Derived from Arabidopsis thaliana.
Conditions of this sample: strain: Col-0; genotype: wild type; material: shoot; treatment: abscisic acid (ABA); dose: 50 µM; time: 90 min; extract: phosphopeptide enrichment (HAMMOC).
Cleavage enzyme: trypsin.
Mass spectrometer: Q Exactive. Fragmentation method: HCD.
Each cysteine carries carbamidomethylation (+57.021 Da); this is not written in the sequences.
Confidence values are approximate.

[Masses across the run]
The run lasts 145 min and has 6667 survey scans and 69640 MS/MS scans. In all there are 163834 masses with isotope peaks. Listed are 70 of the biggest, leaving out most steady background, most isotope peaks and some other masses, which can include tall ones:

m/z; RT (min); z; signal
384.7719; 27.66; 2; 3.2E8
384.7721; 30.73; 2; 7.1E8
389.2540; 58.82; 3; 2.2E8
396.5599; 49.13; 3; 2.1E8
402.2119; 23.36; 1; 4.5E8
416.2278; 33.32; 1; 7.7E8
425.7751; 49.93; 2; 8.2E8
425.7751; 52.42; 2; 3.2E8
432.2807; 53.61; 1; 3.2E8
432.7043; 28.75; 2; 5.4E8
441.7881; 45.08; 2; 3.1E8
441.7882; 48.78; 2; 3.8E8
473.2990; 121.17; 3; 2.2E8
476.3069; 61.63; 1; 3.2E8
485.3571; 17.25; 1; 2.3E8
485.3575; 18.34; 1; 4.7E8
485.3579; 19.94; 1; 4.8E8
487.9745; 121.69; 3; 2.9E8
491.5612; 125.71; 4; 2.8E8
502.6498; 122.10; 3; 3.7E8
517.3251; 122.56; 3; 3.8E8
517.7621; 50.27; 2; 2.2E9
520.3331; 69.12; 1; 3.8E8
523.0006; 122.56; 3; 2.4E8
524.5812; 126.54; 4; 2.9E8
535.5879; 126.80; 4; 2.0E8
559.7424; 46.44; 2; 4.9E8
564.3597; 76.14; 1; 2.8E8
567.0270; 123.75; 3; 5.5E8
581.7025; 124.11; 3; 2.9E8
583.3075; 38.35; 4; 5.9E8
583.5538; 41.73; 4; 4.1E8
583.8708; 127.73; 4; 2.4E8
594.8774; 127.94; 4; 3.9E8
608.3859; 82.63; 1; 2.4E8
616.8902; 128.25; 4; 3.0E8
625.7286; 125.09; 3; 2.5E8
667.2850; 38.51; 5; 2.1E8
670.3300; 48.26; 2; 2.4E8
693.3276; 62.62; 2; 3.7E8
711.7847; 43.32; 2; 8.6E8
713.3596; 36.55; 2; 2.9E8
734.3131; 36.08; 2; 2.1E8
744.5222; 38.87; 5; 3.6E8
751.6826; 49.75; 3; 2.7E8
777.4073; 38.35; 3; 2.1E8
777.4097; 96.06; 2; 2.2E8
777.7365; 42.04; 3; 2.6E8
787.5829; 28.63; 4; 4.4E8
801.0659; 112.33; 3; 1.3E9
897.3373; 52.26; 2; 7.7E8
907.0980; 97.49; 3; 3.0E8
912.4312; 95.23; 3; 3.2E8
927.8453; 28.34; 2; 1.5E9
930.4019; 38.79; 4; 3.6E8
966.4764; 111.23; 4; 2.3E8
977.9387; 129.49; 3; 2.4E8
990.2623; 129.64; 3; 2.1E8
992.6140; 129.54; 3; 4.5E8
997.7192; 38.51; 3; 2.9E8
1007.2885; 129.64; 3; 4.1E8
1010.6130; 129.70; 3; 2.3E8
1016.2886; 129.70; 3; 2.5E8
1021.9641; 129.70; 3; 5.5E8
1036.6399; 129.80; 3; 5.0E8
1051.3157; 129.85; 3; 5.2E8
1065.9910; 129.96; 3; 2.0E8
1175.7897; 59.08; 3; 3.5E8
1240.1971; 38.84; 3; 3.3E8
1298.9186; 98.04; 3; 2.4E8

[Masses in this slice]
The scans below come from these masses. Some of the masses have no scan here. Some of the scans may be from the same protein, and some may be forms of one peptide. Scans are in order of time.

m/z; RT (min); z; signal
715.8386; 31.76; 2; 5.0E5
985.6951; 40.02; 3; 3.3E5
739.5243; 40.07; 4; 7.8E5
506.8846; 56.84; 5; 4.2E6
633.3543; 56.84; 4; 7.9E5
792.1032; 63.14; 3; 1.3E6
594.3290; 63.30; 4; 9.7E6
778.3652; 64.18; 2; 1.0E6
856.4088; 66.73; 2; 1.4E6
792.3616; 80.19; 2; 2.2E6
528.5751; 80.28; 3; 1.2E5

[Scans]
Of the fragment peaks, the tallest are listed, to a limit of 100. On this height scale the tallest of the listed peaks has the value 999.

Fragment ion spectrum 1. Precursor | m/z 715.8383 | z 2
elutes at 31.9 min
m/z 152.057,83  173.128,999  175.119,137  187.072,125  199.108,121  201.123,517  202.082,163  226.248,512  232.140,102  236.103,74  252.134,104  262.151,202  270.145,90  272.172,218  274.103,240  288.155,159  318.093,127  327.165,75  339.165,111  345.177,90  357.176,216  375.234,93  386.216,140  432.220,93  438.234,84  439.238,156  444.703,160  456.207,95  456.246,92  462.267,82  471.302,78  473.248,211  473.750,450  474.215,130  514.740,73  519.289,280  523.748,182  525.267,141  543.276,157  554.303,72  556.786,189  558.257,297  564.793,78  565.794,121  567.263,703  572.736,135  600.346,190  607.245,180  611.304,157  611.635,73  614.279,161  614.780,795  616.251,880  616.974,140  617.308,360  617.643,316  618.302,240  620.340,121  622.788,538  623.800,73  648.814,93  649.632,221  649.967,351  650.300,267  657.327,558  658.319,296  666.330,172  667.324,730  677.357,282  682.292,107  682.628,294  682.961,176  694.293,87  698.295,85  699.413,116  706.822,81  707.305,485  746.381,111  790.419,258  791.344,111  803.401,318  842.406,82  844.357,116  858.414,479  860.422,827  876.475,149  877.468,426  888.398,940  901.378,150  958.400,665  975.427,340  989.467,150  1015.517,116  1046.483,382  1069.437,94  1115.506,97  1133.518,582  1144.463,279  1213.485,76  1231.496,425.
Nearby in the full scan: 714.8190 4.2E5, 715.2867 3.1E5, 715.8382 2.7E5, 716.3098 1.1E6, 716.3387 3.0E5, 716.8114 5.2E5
Peptide call: VSPTASPPPASS[+79.9663]PR, 0.75; VSPTASPPPAS[+79.9663]SPR, 0.20
The doubt is over which residue is modified.
Fragment annotation under the best match:
ion	m/z
y1	175.12
internal-PTA-H2O	252.13
internal-PTA	270.15
y2	272.17
internal-SPTA	357.18
b5-H2O	438.23
y8^2+	444.70
b5	456.25
b6-H2O	525.27
b6	543.28
y12-NH3^2+	614.28
y12^2+	622.79
y6	694.29
y8-H3PO4	790.42
y7	791.34
y8	888.40
y9-NH3	958.40
y9	975.43

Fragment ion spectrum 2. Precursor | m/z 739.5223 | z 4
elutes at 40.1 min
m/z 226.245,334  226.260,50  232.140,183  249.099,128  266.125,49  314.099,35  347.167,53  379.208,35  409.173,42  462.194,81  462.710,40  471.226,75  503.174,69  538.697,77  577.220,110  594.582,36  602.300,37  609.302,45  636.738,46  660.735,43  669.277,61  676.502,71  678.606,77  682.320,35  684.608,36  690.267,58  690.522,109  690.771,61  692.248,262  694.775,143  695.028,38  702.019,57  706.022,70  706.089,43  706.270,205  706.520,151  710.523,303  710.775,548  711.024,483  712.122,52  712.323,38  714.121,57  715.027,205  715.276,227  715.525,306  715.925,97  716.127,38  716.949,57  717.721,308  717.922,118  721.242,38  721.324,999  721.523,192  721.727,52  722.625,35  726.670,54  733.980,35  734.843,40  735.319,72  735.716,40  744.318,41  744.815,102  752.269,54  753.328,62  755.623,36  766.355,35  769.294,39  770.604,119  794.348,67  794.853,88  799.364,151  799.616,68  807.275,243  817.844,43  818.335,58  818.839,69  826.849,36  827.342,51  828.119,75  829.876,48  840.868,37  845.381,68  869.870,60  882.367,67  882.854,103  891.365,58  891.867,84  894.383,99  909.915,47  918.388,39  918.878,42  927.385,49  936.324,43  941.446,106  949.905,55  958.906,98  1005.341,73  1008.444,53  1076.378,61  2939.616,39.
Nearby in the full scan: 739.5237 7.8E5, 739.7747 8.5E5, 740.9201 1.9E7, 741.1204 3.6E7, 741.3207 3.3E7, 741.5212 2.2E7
Peptide call: QHIDCDLSVHGNEM[+15.9949]EAS[+79.9663]EDDDDDGR, 0.99
Fragment annotation:
ion	m/z
y2	232.14
b2-NH3	249.10
b2	266.13
y3	347.17
b3	379.21
y4	462.19
y9-H3PO4^2+	503.17
y10-H3PO4^2+	538.70
y5	577.22
b15^3+	594.58
y6	692.25
prec-H3PO4^4+	715.03
prec-H3PO4^4+ isotope	715.28
prec-H3PO4^4+ 2nd isotope	715.53
b13-H2O^2+	744.32
b13-NH3^2+	744.82
b6-NH3	752.27
b13^2+	753.33
b6	769.29
y7	807.28
b14-H2O^2+	817.84
b14-NH3^2+	818.34
b14-NH3^2+ isotope	818.84
b14^2+	826.85
b15-NH3^2+	882.85
b15^2+	891.37
b15^2+ isotope	891.87
y8	936.32
y9-H3PO4	1005.34
y10-H3PO4	1076.38

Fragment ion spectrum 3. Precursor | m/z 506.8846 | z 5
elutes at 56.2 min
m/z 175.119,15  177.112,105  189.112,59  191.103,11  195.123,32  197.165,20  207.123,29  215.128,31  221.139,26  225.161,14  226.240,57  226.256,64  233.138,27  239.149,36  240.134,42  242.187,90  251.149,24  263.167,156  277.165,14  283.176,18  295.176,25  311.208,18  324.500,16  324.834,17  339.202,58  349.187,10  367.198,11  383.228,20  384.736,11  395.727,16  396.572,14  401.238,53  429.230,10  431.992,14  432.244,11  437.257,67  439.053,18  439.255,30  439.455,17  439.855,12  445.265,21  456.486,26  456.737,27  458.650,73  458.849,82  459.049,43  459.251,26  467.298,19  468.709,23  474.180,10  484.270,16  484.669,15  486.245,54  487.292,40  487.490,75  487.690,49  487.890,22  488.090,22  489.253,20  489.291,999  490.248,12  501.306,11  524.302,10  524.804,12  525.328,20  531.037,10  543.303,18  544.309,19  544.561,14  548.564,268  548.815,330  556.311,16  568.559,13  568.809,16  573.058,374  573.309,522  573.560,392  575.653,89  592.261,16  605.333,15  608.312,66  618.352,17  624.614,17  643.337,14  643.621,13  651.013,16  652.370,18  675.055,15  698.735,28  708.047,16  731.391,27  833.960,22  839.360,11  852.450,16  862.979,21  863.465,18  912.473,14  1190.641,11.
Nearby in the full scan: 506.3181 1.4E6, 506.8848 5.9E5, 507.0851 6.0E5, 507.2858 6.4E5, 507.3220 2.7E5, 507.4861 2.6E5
Peptide call: LKPAAVKPPEVDSVKPPAT[+79.9663]PPRR, 0.90
Fragment annotation:
ion	m/z
y1	175.12
b2-NH3	225.16
b2	242.19
y4^2+	263.17
y8^3+	324.50
y8^3+ isotope	324.83
y9^3+	367.20
y11^3+	429.23
y8-H3PO4^2+	437.26
y21^5+	458.65
y21^5+ isotope	458.85
y21^5+ 2nd isotope	459.05
y21^5+ 3rd isotope	459.25
y22^5+	484.27
y8^2+	486.25
prec-H3PO4^5+	487.29
prec-H3PO4^5+ isotope	487.49
prec-H3PO4^5+ 2nd isotope	487.69
prec-H3PO4^5+ 3rd isotope	487.89
y9-H3PO4^2+	501.31
y4	525.33
y16^3+	608.31
y11^2+	643.34
y17^3+	651.01
y20^3+	731.39
y16-H3PO4^2+	862.98

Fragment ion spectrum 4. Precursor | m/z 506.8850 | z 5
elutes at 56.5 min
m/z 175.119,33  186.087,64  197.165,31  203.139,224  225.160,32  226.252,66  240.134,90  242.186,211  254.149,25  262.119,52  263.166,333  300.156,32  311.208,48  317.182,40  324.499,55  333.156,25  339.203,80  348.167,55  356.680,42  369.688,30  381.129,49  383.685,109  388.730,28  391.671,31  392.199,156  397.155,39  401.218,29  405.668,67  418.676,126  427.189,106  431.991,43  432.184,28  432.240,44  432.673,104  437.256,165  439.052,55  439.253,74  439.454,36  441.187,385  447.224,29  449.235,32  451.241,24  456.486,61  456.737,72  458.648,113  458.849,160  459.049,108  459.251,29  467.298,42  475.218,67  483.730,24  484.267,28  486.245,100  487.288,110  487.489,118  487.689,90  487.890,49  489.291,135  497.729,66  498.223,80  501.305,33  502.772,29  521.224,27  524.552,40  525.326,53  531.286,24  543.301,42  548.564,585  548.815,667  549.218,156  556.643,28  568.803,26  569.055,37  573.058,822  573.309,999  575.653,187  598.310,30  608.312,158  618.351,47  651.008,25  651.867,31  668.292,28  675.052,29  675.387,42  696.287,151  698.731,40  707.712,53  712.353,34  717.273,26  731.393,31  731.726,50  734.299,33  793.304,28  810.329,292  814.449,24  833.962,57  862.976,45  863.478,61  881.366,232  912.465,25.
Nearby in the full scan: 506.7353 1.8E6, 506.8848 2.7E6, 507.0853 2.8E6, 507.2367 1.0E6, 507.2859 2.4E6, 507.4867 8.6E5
Same precursor as scan 3 and at about the same time. The peaks in common include that scan's y4^2+, y8^2+, y8^3+, y16^3+, y17^3+, y20^3+, y21^5+ and y22^5+.
Peptide call: LKPAAVKPPEVDSVKPPAT[+79.9663]PPRR, 0.99
Fragment annotation:
ion	m/z
y1	175.12
b2-NH3	225.16
b2	242.19
y4^2+	263.17
y8^3+	324.50
y7-H3PO4^2+	388.73
y8-H3PO4^2+	437.26
y21^5+	458.65
y21^5+ isotope	458.85
y21^5+ 2nd isotope	459.05
y21^5+ 3rd isotope	459.25
y22^5+	484.27
y8^2+	486.25
prec-H3PO4^5+	487.29
prec-H3PO4^5+ isotope	487.49
prec-H3PO4^5+ 2nd isotope	487.69
prec-H3PO4^5+ 3rd isotope	487.89
y9-H3PO4^2+	501.31
y4	525.33
y16^3+	608.31
y17^3+	651.01
y12-H3PO4^2+	651.87
y19^3+	707.71
y20^3+	731.39
y20^3+ isotope	731.73
y15-H3PO4^2+	814.45
y16-H3PO4^2+	862.98
y16-H3PO4^2+ isotope	863.48

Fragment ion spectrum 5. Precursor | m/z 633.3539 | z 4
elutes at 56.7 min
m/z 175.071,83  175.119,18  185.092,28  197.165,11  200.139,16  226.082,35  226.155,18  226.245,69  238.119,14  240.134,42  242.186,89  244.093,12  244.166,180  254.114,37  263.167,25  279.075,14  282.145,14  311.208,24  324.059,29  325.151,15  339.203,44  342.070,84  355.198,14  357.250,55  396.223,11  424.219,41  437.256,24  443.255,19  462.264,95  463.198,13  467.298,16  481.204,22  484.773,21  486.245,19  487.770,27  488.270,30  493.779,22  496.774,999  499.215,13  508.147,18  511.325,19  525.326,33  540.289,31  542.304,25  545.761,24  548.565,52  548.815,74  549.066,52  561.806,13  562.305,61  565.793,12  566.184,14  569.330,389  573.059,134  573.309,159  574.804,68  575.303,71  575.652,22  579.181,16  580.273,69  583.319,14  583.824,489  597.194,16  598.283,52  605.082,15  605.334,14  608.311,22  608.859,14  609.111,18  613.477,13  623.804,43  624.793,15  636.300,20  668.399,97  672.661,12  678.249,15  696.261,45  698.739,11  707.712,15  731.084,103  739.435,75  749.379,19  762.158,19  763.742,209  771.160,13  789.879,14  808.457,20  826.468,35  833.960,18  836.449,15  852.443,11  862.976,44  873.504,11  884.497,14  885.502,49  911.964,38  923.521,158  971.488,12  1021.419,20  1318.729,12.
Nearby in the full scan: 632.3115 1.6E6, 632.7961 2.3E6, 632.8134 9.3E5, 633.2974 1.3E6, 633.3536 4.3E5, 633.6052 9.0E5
The same neutral mass as scan 3, at another charge. Shared peaks include that scan's b2, y1, y4, y4^2+, y8^2+ and y16^3+.
Peptide call: LKPAAVKPPEVDSVKPPAT[+79.9663]PPRR, 0.90
Fragment annotation:
ion	m/z
y1	175.12
b2	242.19
y4^2+	263.17
y8-H3PO4^2+	437.26
y8^2+	486.25
y4	525.33
y21^4+	573.06
y21^4+ isotope	573.31
y22^4+	605.08
y22^4+ isotope	605.33
y16^3+	608.31
prec-H3PO4^4+	608.86
prec-H3PO4^4+ isotope	609.11
y19^3+	707.71
y21^3+	763.74
y16-H3PO4^2+	862.98
y8-H3PO4	873.50
y16^2+	911.96
y8	971.49

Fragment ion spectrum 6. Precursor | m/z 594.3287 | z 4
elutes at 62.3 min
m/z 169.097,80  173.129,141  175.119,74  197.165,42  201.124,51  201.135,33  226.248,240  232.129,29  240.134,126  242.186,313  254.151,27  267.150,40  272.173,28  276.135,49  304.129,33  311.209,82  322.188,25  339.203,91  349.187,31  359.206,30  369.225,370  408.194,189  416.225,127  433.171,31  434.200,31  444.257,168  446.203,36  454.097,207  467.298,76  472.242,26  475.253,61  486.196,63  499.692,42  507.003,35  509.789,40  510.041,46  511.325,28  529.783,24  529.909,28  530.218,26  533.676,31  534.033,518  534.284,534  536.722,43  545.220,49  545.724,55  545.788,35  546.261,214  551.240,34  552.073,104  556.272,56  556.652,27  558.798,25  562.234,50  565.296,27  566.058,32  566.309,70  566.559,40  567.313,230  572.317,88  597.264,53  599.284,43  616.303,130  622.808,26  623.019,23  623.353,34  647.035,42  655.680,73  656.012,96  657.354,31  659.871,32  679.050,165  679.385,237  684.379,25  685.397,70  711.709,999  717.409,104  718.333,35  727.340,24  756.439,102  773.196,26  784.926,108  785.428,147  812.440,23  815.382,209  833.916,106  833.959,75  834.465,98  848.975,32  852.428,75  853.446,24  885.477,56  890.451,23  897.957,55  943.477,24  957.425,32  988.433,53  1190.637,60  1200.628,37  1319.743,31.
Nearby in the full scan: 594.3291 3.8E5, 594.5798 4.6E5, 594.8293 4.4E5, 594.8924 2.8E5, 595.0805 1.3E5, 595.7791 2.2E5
Against scan 5, this peptide measures about 156.10 Da lighter. Recurring here: scan 5's b2 and y1. Moved by the same mass, divided by the ion's charge: that scan's y4 to 369.23 (y3 here), y8 to 815.38 (y7 here), y8^2+ to 408.19 (y7^2+ here), y16^2+ to 833.92 (y15^2+ here), y16^3+ to 556.27 (y15^3+ here).
Peptide call: LKPAAVKPPEVDSVKPPAT[+79.9663]PPR, 0.99
Fragment annotation:
ion	m/z
y1	175.12
internal-PAA	240.13
b2	242.19
y2	272.17
internal-PAAV	339.20
y7-H3PO4^2+	359.21
y3	369.23
y7^2+	408.19
internal-PAAVK	467.30
y8^2+	472.24
y20^4+	534.03
y20^4+ isotope	534.28
y15^3+	556.27
y10^2+	565.30
y21^4+	566.06
y21^4+ isotope	566.31
y21^4+ 2nd isotope	566.56
y11^2+	622.81
y18^3+	655.68
y18^3+ isotope	656.01
y20^3+	711.71
y7-H3PO4	717.41
y6	718.33
y15-H3PO4^2+	784.93
y15-H3PO4^2+ isotope	785.43
y7	815.38
y15^2+	833.92
y16-H3PO4^2+	848.98
y16^2+	897.96
y8	943.48

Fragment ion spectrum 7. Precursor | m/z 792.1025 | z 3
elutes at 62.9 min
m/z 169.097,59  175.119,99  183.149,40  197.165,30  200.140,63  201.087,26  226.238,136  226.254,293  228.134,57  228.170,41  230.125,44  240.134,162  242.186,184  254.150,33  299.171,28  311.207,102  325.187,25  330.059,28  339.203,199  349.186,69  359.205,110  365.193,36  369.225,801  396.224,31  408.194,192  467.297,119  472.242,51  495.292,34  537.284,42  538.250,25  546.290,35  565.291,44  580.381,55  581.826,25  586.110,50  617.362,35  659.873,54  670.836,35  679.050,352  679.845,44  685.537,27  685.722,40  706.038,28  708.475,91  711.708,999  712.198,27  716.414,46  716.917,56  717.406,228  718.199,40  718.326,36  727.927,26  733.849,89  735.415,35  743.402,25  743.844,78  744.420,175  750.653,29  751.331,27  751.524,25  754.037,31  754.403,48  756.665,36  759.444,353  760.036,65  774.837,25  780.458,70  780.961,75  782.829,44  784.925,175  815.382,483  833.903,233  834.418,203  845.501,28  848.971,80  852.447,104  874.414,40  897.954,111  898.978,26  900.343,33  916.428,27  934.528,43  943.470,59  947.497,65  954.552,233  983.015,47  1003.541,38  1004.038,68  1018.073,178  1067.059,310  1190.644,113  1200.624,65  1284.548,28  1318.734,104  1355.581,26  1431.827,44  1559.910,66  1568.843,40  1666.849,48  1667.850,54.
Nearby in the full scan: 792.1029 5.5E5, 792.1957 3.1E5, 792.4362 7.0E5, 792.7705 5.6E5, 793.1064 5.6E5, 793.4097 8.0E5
Same neutral mass as scan 6, in a different charge state. Recurring here: scan 6's y7, y7^2+, y8, y8^2+, y10^2+, y15^2+, y16^2+ and y20^3+.
Peptide call: LKPAAVKPPEVDSVKPPAT[+79.9663]PPR, 0.99
Fragment annotation:
ion	m/z
internal-PA	169.10
y1	175.12
internal-VK	228.17
internal-PAA	240.13
b2	242.19
internal-PAAV	339.20
y7-H3PO4^2+	359.21
y3	369.23
y7^2+	408.19
internal-PAAVK	467.30
y8^2+	472.24
internal-PPEVD	538.25
y10^2+	565.29
b6	580.38
b7	708.48
y20^3+	711.71
b14^2+	716.41
b14^2+ isotope	716.92
y7-H3PO4	717.41
y6	718.33
y21^3+	754.40
prec-H3PO4^3+	759.44
b15^2+	780.46
b15^2+ isotope	780.96
y15-H3PO4^2+	784.93
y7	815.38
y15^2+	833.90
y8-H3PO4	845.50
y16-H3PO4^2+	848.97
y16^2+	897.95
y8	943.47
y17^2+	947.50
b19-H3PO4^2+	954.55
y18^2+	983.02
b19^2+	1003.54
b19^2+ isotope	1004.04
y20-H3PO4^2+	1018.07
y20^2+	1067.06
b14	1431.83
b15	1559.91
y15-H3PO4	1568.84

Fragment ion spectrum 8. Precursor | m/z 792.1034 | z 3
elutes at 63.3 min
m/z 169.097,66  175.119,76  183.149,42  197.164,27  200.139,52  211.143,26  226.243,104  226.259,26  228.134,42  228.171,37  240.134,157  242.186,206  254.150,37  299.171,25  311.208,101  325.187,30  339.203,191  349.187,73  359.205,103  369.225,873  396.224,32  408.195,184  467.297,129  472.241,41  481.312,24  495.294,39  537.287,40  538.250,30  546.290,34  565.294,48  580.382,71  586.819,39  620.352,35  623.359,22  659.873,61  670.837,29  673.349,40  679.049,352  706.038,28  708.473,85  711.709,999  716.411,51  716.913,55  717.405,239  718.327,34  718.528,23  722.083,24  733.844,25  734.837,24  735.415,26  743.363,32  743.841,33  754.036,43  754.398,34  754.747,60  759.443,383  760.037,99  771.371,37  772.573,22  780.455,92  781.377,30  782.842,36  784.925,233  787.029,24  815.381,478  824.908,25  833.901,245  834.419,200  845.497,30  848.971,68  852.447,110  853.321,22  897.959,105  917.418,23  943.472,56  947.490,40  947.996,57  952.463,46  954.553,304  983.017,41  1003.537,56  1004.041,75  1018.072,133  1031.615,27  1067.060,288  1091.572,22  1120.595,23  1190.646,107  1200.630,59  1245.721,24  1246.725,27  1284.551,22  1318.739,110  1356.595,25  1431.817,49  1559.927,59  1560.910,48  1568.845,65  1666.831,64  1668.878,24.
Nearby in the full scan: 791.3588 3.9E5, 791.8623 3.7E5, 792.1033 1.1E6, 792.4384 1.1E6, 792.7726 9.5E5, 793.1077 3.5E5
The same neutral mass as scan 6, in a different charge state. Shared peaks include scan 6's y7, y7^2+, y8, y8^2+, y10^2+, y15^2+, y16^2+ and y20^3+.
Peptide call: LKPAAVKPPEVDSVKPPAT[+79.9663]PPR, 0.99
Fragment annotation:
ion	m/z
internal-PA	169.10
y1	175.12
internal-VK	228.17
internal-PAA	240.13
b2	242.19
internal-PAAV	339.20
y7-H3PO4^2+	359.21
y3	369.23
y7^2+	408.20
internal-PAAVK	467.30
y8^2+	472.24
b5	481.31
internal-PPEVD	538.25
y10^2+	565.29
b6	580.38
y6-H3PO4	620.35
b12^2+	623.36
b7	708.47
y20^3+	711.71
b14^2+	716.41
b14^2+ isotope	716.91
y7-H3PO4	717.41
y6	718.33
prec-H3PO4^3+	759.44
b15^2+	780.46
y15-H3PO4^2+	784.93
y7	815.38
y15-H2O^2+	824.91
y15^2+	833.90
y8-H3PO4	845.50
y16-H3PO4^2+	848.97
y16^2+	897.96
y8	943.47
y17^2+	947.49
y17^2+ isotope	948.00
b19-H3PO4^2+	954.55
y18^2+	983.02
b19^2+	1003.54
b19^2+ isotope	1004.04
y20-H3PO4^2+	1018.07
b10	1031.62
y20^2+	1067.06
b21-H2O^2+	1091.57
b12	1245.72
b12 isotope	1246.73
b14	1431.82
b15	1559.93
y15-H3PO4	1568.85
y15	1666.83

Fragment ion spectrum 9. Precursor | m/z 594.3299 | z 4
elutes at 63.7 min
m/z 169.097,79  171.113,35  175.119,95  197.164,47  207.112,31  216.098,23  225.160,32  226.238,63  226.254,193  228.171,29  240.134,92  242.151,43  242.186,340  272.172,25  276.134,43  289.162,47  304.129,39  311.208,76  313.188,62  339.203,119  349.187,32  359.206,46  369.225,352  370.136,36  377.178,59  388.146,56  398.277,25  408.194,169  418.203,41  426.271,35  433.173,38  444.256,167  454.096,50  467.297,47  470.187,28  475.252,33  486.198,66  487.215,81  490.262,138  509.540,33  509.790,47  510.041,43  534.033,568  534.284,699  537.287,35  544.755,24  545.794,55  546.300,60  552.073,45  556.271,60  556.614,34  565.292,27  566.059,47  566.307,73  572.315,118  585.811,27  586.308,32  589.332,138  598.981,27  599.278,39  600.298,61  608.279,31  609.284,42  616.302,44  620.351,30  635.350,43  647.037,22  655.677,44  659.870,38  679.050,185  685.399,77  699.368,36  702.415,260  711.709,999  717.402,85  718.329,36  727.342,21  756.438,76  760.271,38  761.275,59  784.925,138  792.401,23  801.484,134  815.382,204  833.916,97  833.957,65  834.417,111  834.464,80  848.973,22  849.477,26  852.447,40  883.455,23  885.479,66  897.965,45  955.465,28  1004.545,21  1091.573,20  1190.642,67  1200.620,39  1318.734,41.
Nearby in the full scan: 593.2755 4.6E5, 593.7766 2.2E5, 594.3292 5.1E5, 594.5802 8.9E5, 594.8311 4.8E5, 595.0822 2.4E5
The same neutral mass as scan 8, at another charge and at about the same time. The peaks in common include that scan's y3, y6, y7, y7^2+, y10^2+, y15^2+, y16^2+ and y20^3+.
Peptide call: LKPAAVKPPEVDSVKPPAT[+79.9663]PPR, 0.90
Fragment annotation:
ion	m/z
y1	175.12
b2-NH3	225.16
internal-PAA	240.13
internal-AAV	242.15
b2	242.19
y2	272.17
internal-PAAV	339.20
y7-H3PO4^2+	359.21
y3	369.23
y7^2+	408.19
internal-PAAVK	467.30
y20^4+	534.03
y20^4+ isotope	534.28
y10^2+	565.29
y21^4+	566.06
y21^4+ isotope	566.31
y16^3+	598.98
y6-H3PO4	620.35
y18^3+	655.68
y20^3+	711.71
y7-H3PO4	717.40
y6	718.33
y15-H3PO4^2+	784.93
y7	815.38
y15^2+	833.92
y15^2+ isotope	834.42
y16-H3PO4^2+	848.97
y16-H3PO4^2+ isotope	849.48
y16^2+	897.97

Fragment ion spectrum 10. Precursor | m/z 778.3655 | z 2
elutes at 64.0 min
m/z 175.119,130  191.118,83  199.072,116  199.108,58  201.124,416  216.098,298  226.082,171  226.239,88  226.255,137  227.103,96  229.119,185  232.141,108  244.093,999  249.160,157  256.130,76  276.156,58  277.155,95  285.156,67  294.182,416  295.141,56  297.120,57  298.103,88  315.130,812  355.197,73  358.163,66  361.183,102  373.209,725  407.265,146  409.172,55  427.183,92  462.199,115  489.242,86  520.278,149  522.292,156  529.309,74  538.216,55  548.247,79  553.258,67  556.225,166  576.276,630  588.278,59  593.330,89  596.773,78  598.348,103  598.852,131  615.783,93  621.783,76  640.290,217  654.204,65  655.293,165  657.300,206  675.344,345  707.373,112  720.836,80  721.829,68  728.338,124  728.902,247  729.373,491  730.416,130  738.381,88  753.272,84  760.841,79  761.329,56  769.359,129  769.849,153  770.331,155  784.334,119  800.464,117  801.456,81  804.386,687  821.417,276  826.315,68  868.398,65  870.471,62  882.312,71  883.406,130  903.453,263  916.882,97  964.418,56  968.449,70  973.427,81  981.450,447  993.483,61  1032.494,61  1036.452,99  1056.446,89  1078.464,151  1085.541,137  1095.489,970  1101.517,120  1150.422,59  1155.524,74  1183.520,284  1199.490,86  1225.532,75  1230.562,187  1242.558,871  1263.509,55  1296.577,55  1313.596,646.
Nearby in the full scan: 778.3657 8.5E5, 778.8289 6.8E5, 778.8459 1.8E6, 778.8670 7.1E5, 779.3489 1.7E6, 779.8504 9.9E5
Peptide call: YLSSHS[+79.9663]APLFPEK, 0.99
Fragment annotation:
ion	m/z
a2	249.16
y2	276.16
b2	277.16
y3-H2O	355.20
y3	373.21
y4	520.28
y9^2+	553.26
b5	588.28
y10^2+	596.77
y11^2+	640.29
b6-H3PO4	657.30
b7-H3PO4	728.34
prec-H3PO4^2+	729.37
y6	730.42
prec-H2O^2+	769.36
prec-NH3^2+	769.85
y7	801.46
b7	826.32
y8-H3PO4	870.47
y8	968.45
b9	1036.45
b10-H3PO4	1085.54
a10	1155.52
b10	1183.52
Further peaks fit a co-eluting peptide: NEAFNCNNADIFK/2 at m/z 778.85, with b2 244.09, y2 294.18, b3 315.13, y3 407.27, b4 462.20, y4 522.29, y5 593.33, y6 707.37, y7 821.42, y8 981.45, y9 1095.49, b10 1150.42, y10 1242.56, b11 1263.51, y11 1313.60

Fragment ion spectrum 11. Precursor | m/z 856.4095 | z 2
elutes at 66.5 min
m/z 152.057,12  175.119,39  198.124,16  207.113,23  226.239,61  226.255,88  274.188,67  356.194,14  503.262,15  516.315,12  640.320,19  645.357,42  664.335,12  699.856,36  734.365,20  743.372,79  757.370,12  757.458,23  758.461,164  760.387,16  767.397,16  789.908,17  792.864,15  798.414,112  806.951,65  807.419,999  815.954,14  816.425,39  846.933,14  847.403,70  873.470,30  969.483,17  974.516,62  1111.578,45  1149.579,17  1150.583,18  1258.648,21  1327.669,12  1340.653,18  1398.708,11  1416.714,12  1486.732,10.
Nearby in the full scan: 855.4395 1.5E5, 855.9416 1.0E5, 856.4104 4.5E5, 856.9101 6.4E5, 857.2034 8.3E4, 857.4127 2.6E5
Peptide call: KSAS[+79.9663]FHTLDELEVR, 0.98
Fragment annotation:
ion	m/z
y1	175.12
b2-H2O	198.12
y2	274.19
b4-H3PO4	356.19
b5-H3PO4	503.26
y4	516.32
b6-H3PO4	640.32
y5	645.36
y11-H3PO4^2+	664.34
y12-H3PO4^2+	699.86
y6	760.39
prec-H3PO4^2+	807.42
prec-H2O^2+	847.40
y7	873.47
b9-H3PO4	969.48
y8	974.52
y9	1111.58
y10	1258.65
y11-H3PO4	1327.67
b12-H3PO4	1340.65
y12-H3PO4	1398.71

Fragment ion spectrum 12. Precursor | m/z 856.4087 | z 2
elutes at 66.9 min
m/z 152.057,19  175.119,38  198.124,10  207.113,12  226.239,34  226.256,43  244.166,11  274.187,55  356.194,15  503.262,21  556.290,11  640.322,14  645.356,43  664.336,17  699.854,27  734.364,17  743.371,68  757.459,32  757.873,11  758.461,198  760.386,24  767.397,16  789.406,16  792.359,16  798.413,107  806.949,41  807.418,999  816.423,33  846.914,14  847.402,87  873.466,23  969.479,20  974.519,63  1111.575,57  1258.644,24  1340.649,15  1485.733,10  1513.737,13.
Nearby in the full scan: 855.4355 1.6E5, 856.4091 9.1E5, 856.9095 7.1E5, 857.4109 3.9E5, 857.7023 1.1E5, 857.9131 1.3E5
Same precursor as scan 11 and at about the same time. The peaks in common include scan 11's y1, y2, y5, y6, y7, y8, y9 and y10.
Peptide call: KSAS[+79.9663]FHTLDELEVR, 0.98
Fragment annotation:
ion	m/z
y1	175.12
b2-H2O	198.12
y2	274.19
b4-H3PO4	356.19
b5-H3PO4	503.26
y9^2+	556.29
b6-H3PO4	640.32
y5	645.36
y11-H3PO4^2+	664.34
y12-H3PO4^2+	699.85
y6	760.39
y13^2+	792.36
prec-H3PO4^2+	807.42
prec-H2O^2+	847.40
y7	873.47
b9-H3PO4	969.48
y8	974.52
y9	1111.58
y10	1258.64
b12-H3PO4	1340.65
y13-H3PO4	1485.73

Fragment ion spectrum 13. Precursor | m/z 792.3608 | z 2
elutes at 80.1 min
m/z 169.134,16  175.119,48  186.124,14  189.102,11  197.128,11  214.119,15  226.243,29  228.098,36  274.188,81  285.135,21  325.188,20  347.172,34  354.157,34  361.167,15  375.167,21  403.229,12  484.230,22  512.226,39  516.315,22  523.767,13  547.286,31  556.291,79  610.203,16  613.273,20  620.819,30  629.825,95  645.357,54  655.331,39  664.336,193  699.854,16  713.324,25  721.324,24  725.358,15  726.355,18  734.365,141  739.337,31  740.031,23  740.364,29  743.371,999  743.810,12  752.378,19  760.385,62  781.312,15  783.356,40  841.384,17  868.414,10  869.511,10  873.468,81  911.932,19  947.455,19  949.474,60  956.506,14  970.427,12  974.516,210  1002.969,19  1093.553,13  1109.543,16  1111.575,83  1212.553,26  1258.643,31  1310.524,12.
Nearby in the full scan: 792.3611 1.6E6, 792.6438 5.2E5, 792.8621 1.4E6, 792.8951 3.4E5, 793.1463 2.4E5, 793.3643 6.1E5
Compared with scan 12, the neutral mass is about 128.10 Da lighter. Shared peaks include that scan's y2, y5, y6, y7, y8, y9, y9^2+ and y10.
Peptide call: SAS[+79.9663]FHTLDELEVR, 0.99
Fragment annotation:
ion	m/z
y1	175.12
b3-H3PO4	228.10
y2	274.19
internal-FH	285.14
b4-H3PO4	375.17
y3	403.23
b5-H3PO4	512.23
y4	516.32
y9-H2O^2+	547.29
y9^2+	556.29
b5	610.20
b6-H3PO4	613.27
y10-H2O^2+	620.82
y10^2+	629.83
y5	645.36
y11-H3PO4^2+	664.34
y12-H3PO4^2+	699.85
y11^2+	713.32
b7-H3PO4	726.36
prec-H3PO4^2+	743.37
y6	760.39
prec-H2O^2+	783.36
b8-H3PO4	841.38
y7	873.47
y8-H2O	956.51
b9-H3PO4	970.43
y8	974.52
y9	1111.58
b11-H3PO4	1212.55
y10	1258.64
b11	1310.52

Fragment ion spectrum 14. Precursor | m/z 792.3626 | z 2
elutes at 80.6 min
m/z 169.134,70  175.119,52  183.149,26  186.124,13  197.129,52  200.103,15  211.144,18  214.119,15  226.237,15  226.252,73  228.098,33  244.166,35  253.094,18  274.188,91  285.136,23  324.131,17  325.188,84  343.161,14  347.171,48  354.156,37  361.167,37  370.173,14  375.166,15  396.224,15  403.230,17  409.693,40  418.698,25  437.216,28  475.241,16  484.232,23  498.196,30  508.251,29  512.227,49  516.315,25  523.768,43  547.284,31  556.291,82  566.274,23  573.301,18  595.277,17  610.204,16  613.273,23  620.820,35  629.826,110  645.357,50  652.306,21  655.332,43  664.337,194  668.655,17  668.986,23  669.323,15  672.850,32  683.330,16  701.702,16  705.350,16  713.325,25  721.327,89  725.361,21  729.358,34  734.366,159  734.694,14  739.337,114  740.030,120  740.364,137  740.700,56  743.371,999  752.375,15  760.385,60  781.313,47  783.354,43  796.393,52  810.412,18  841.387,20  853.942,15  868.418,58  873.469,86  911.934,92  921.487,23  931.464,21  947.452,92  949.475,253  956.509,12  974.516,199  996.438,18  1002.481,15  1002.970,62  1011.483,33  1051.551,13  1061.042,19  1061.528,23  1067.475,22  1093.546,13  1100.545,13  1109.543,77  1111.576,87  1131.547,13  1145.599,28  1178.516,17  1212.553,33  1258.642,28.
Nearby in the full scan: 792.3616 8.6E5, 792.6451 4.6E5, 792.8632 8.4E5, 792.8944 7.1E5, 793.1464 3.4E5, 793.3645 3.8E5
Same precursor as scan 13 and at about the same time. The peaks in common include that scan's y6, y7, y8, y9, y9^2+, y10, y10^2+ and y11^2+.
Peptide call: SAS[+79.9663]FHTLDELEVR, 0.98
Fragment annotation:
ion	m/z
y1	175.12
b3-H3PO4	228.10
y2	274.19
internal-FH	285.14
b4-H3PO4	375.17
y3	403.23
b5-H3PO4	512.23
y4	516.32
y9-H2O^2+	547.28
y9^2+	556.29
b5	610.20
b6-H3PO4	613.27
y10-H2O^2+	620.82
y10^2+	629.83
y5	645.36
y11-H3PO4^2+	664.34
y11^2+	713.33
prec-H3PO4^2+	743.37
y6	760.39
prec-H2O^2+	783.35
b8-H3PO4	841.39
y7	873.47
y8-H2O	956.51
y8	974.52
y9	1111.58
b11-H3PO4	1212.55
y10	1258.64

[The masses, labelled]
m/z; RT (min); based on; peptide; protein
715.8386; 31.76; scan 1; VSPTASPPPASS[+79.9663]PR (site uncertain); Hydroxyproline-rich glycoprotein family protein (Q9LW19)
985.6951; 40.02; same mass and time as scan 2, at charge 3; QHIDCDLSVHGNEM[+15.9949]EAS[+79.9663]EDDDDDGR; Hydroxyproline-rich glycoprotein family protein (Q9LW19)
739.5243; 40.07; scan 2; QHIDCDLSVHGNEM[+15.9949]EAS[+79.9663]EDDDDDGR; Hydroxyproline-rich glycoprotein family protein (Q9LW19)
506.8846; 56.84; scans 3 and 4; LKPAAVKPPEVDSVKPPAT[+79.9663]PPRR; Putative peptide transporter protein (Q8VZN7)
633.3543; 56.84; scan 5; LKPAAVKPPEVDSVKPPAT[+79.9663]PPRR; Putative peptide transporter protein (Q8VZN7)
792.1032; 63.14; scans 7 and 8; LKPAAVKPPEVDSVKPPAT[+79.9663]PPR; Putative peptide transporter protein (Q8VZN7)
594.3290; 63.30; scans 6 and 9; LKPAAVKPPEVDSVKPPAT[+79.9663]PPR; Putative peptide transporter protein (Q8VZN7)
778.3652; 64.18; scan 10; YLSSHS[+79.9663]APLFPEK; Hydroxyproline-rich glycoprotein family protein (Q9LW19)
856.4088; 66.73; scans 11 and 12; KSAS[+79.9663]FHTLDELEVR; Putative peptide transporter protein (Q8VZN7)
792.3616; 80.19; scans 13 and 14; SAS[+79.9663]FHTLDELEVR; Putative peptide transporter protein (Q8VZN7)
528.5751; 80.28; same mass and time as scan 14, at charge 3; SAS[+79.9663]FHTLDELEVR; Putative peptide transporter protein (Q8VZN7)

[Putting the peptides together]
- Scans 1, 2 and 10: 3 peptides of Hydroxyproline-rich glycoprotein family protein (At3g26910, Q9LW19). These scans cover residues 234-258, 324-336 and 475-488 of its 621 residues.
- Scans 3, 4, 5, 6, 7, 8, 9, 11, 12, 13 and 14: 4 peptides of Putative peptide transporter protein (At1g64500, Q8VZN7). These scans cover residues 86-108 and 112-125 of its 368 residues.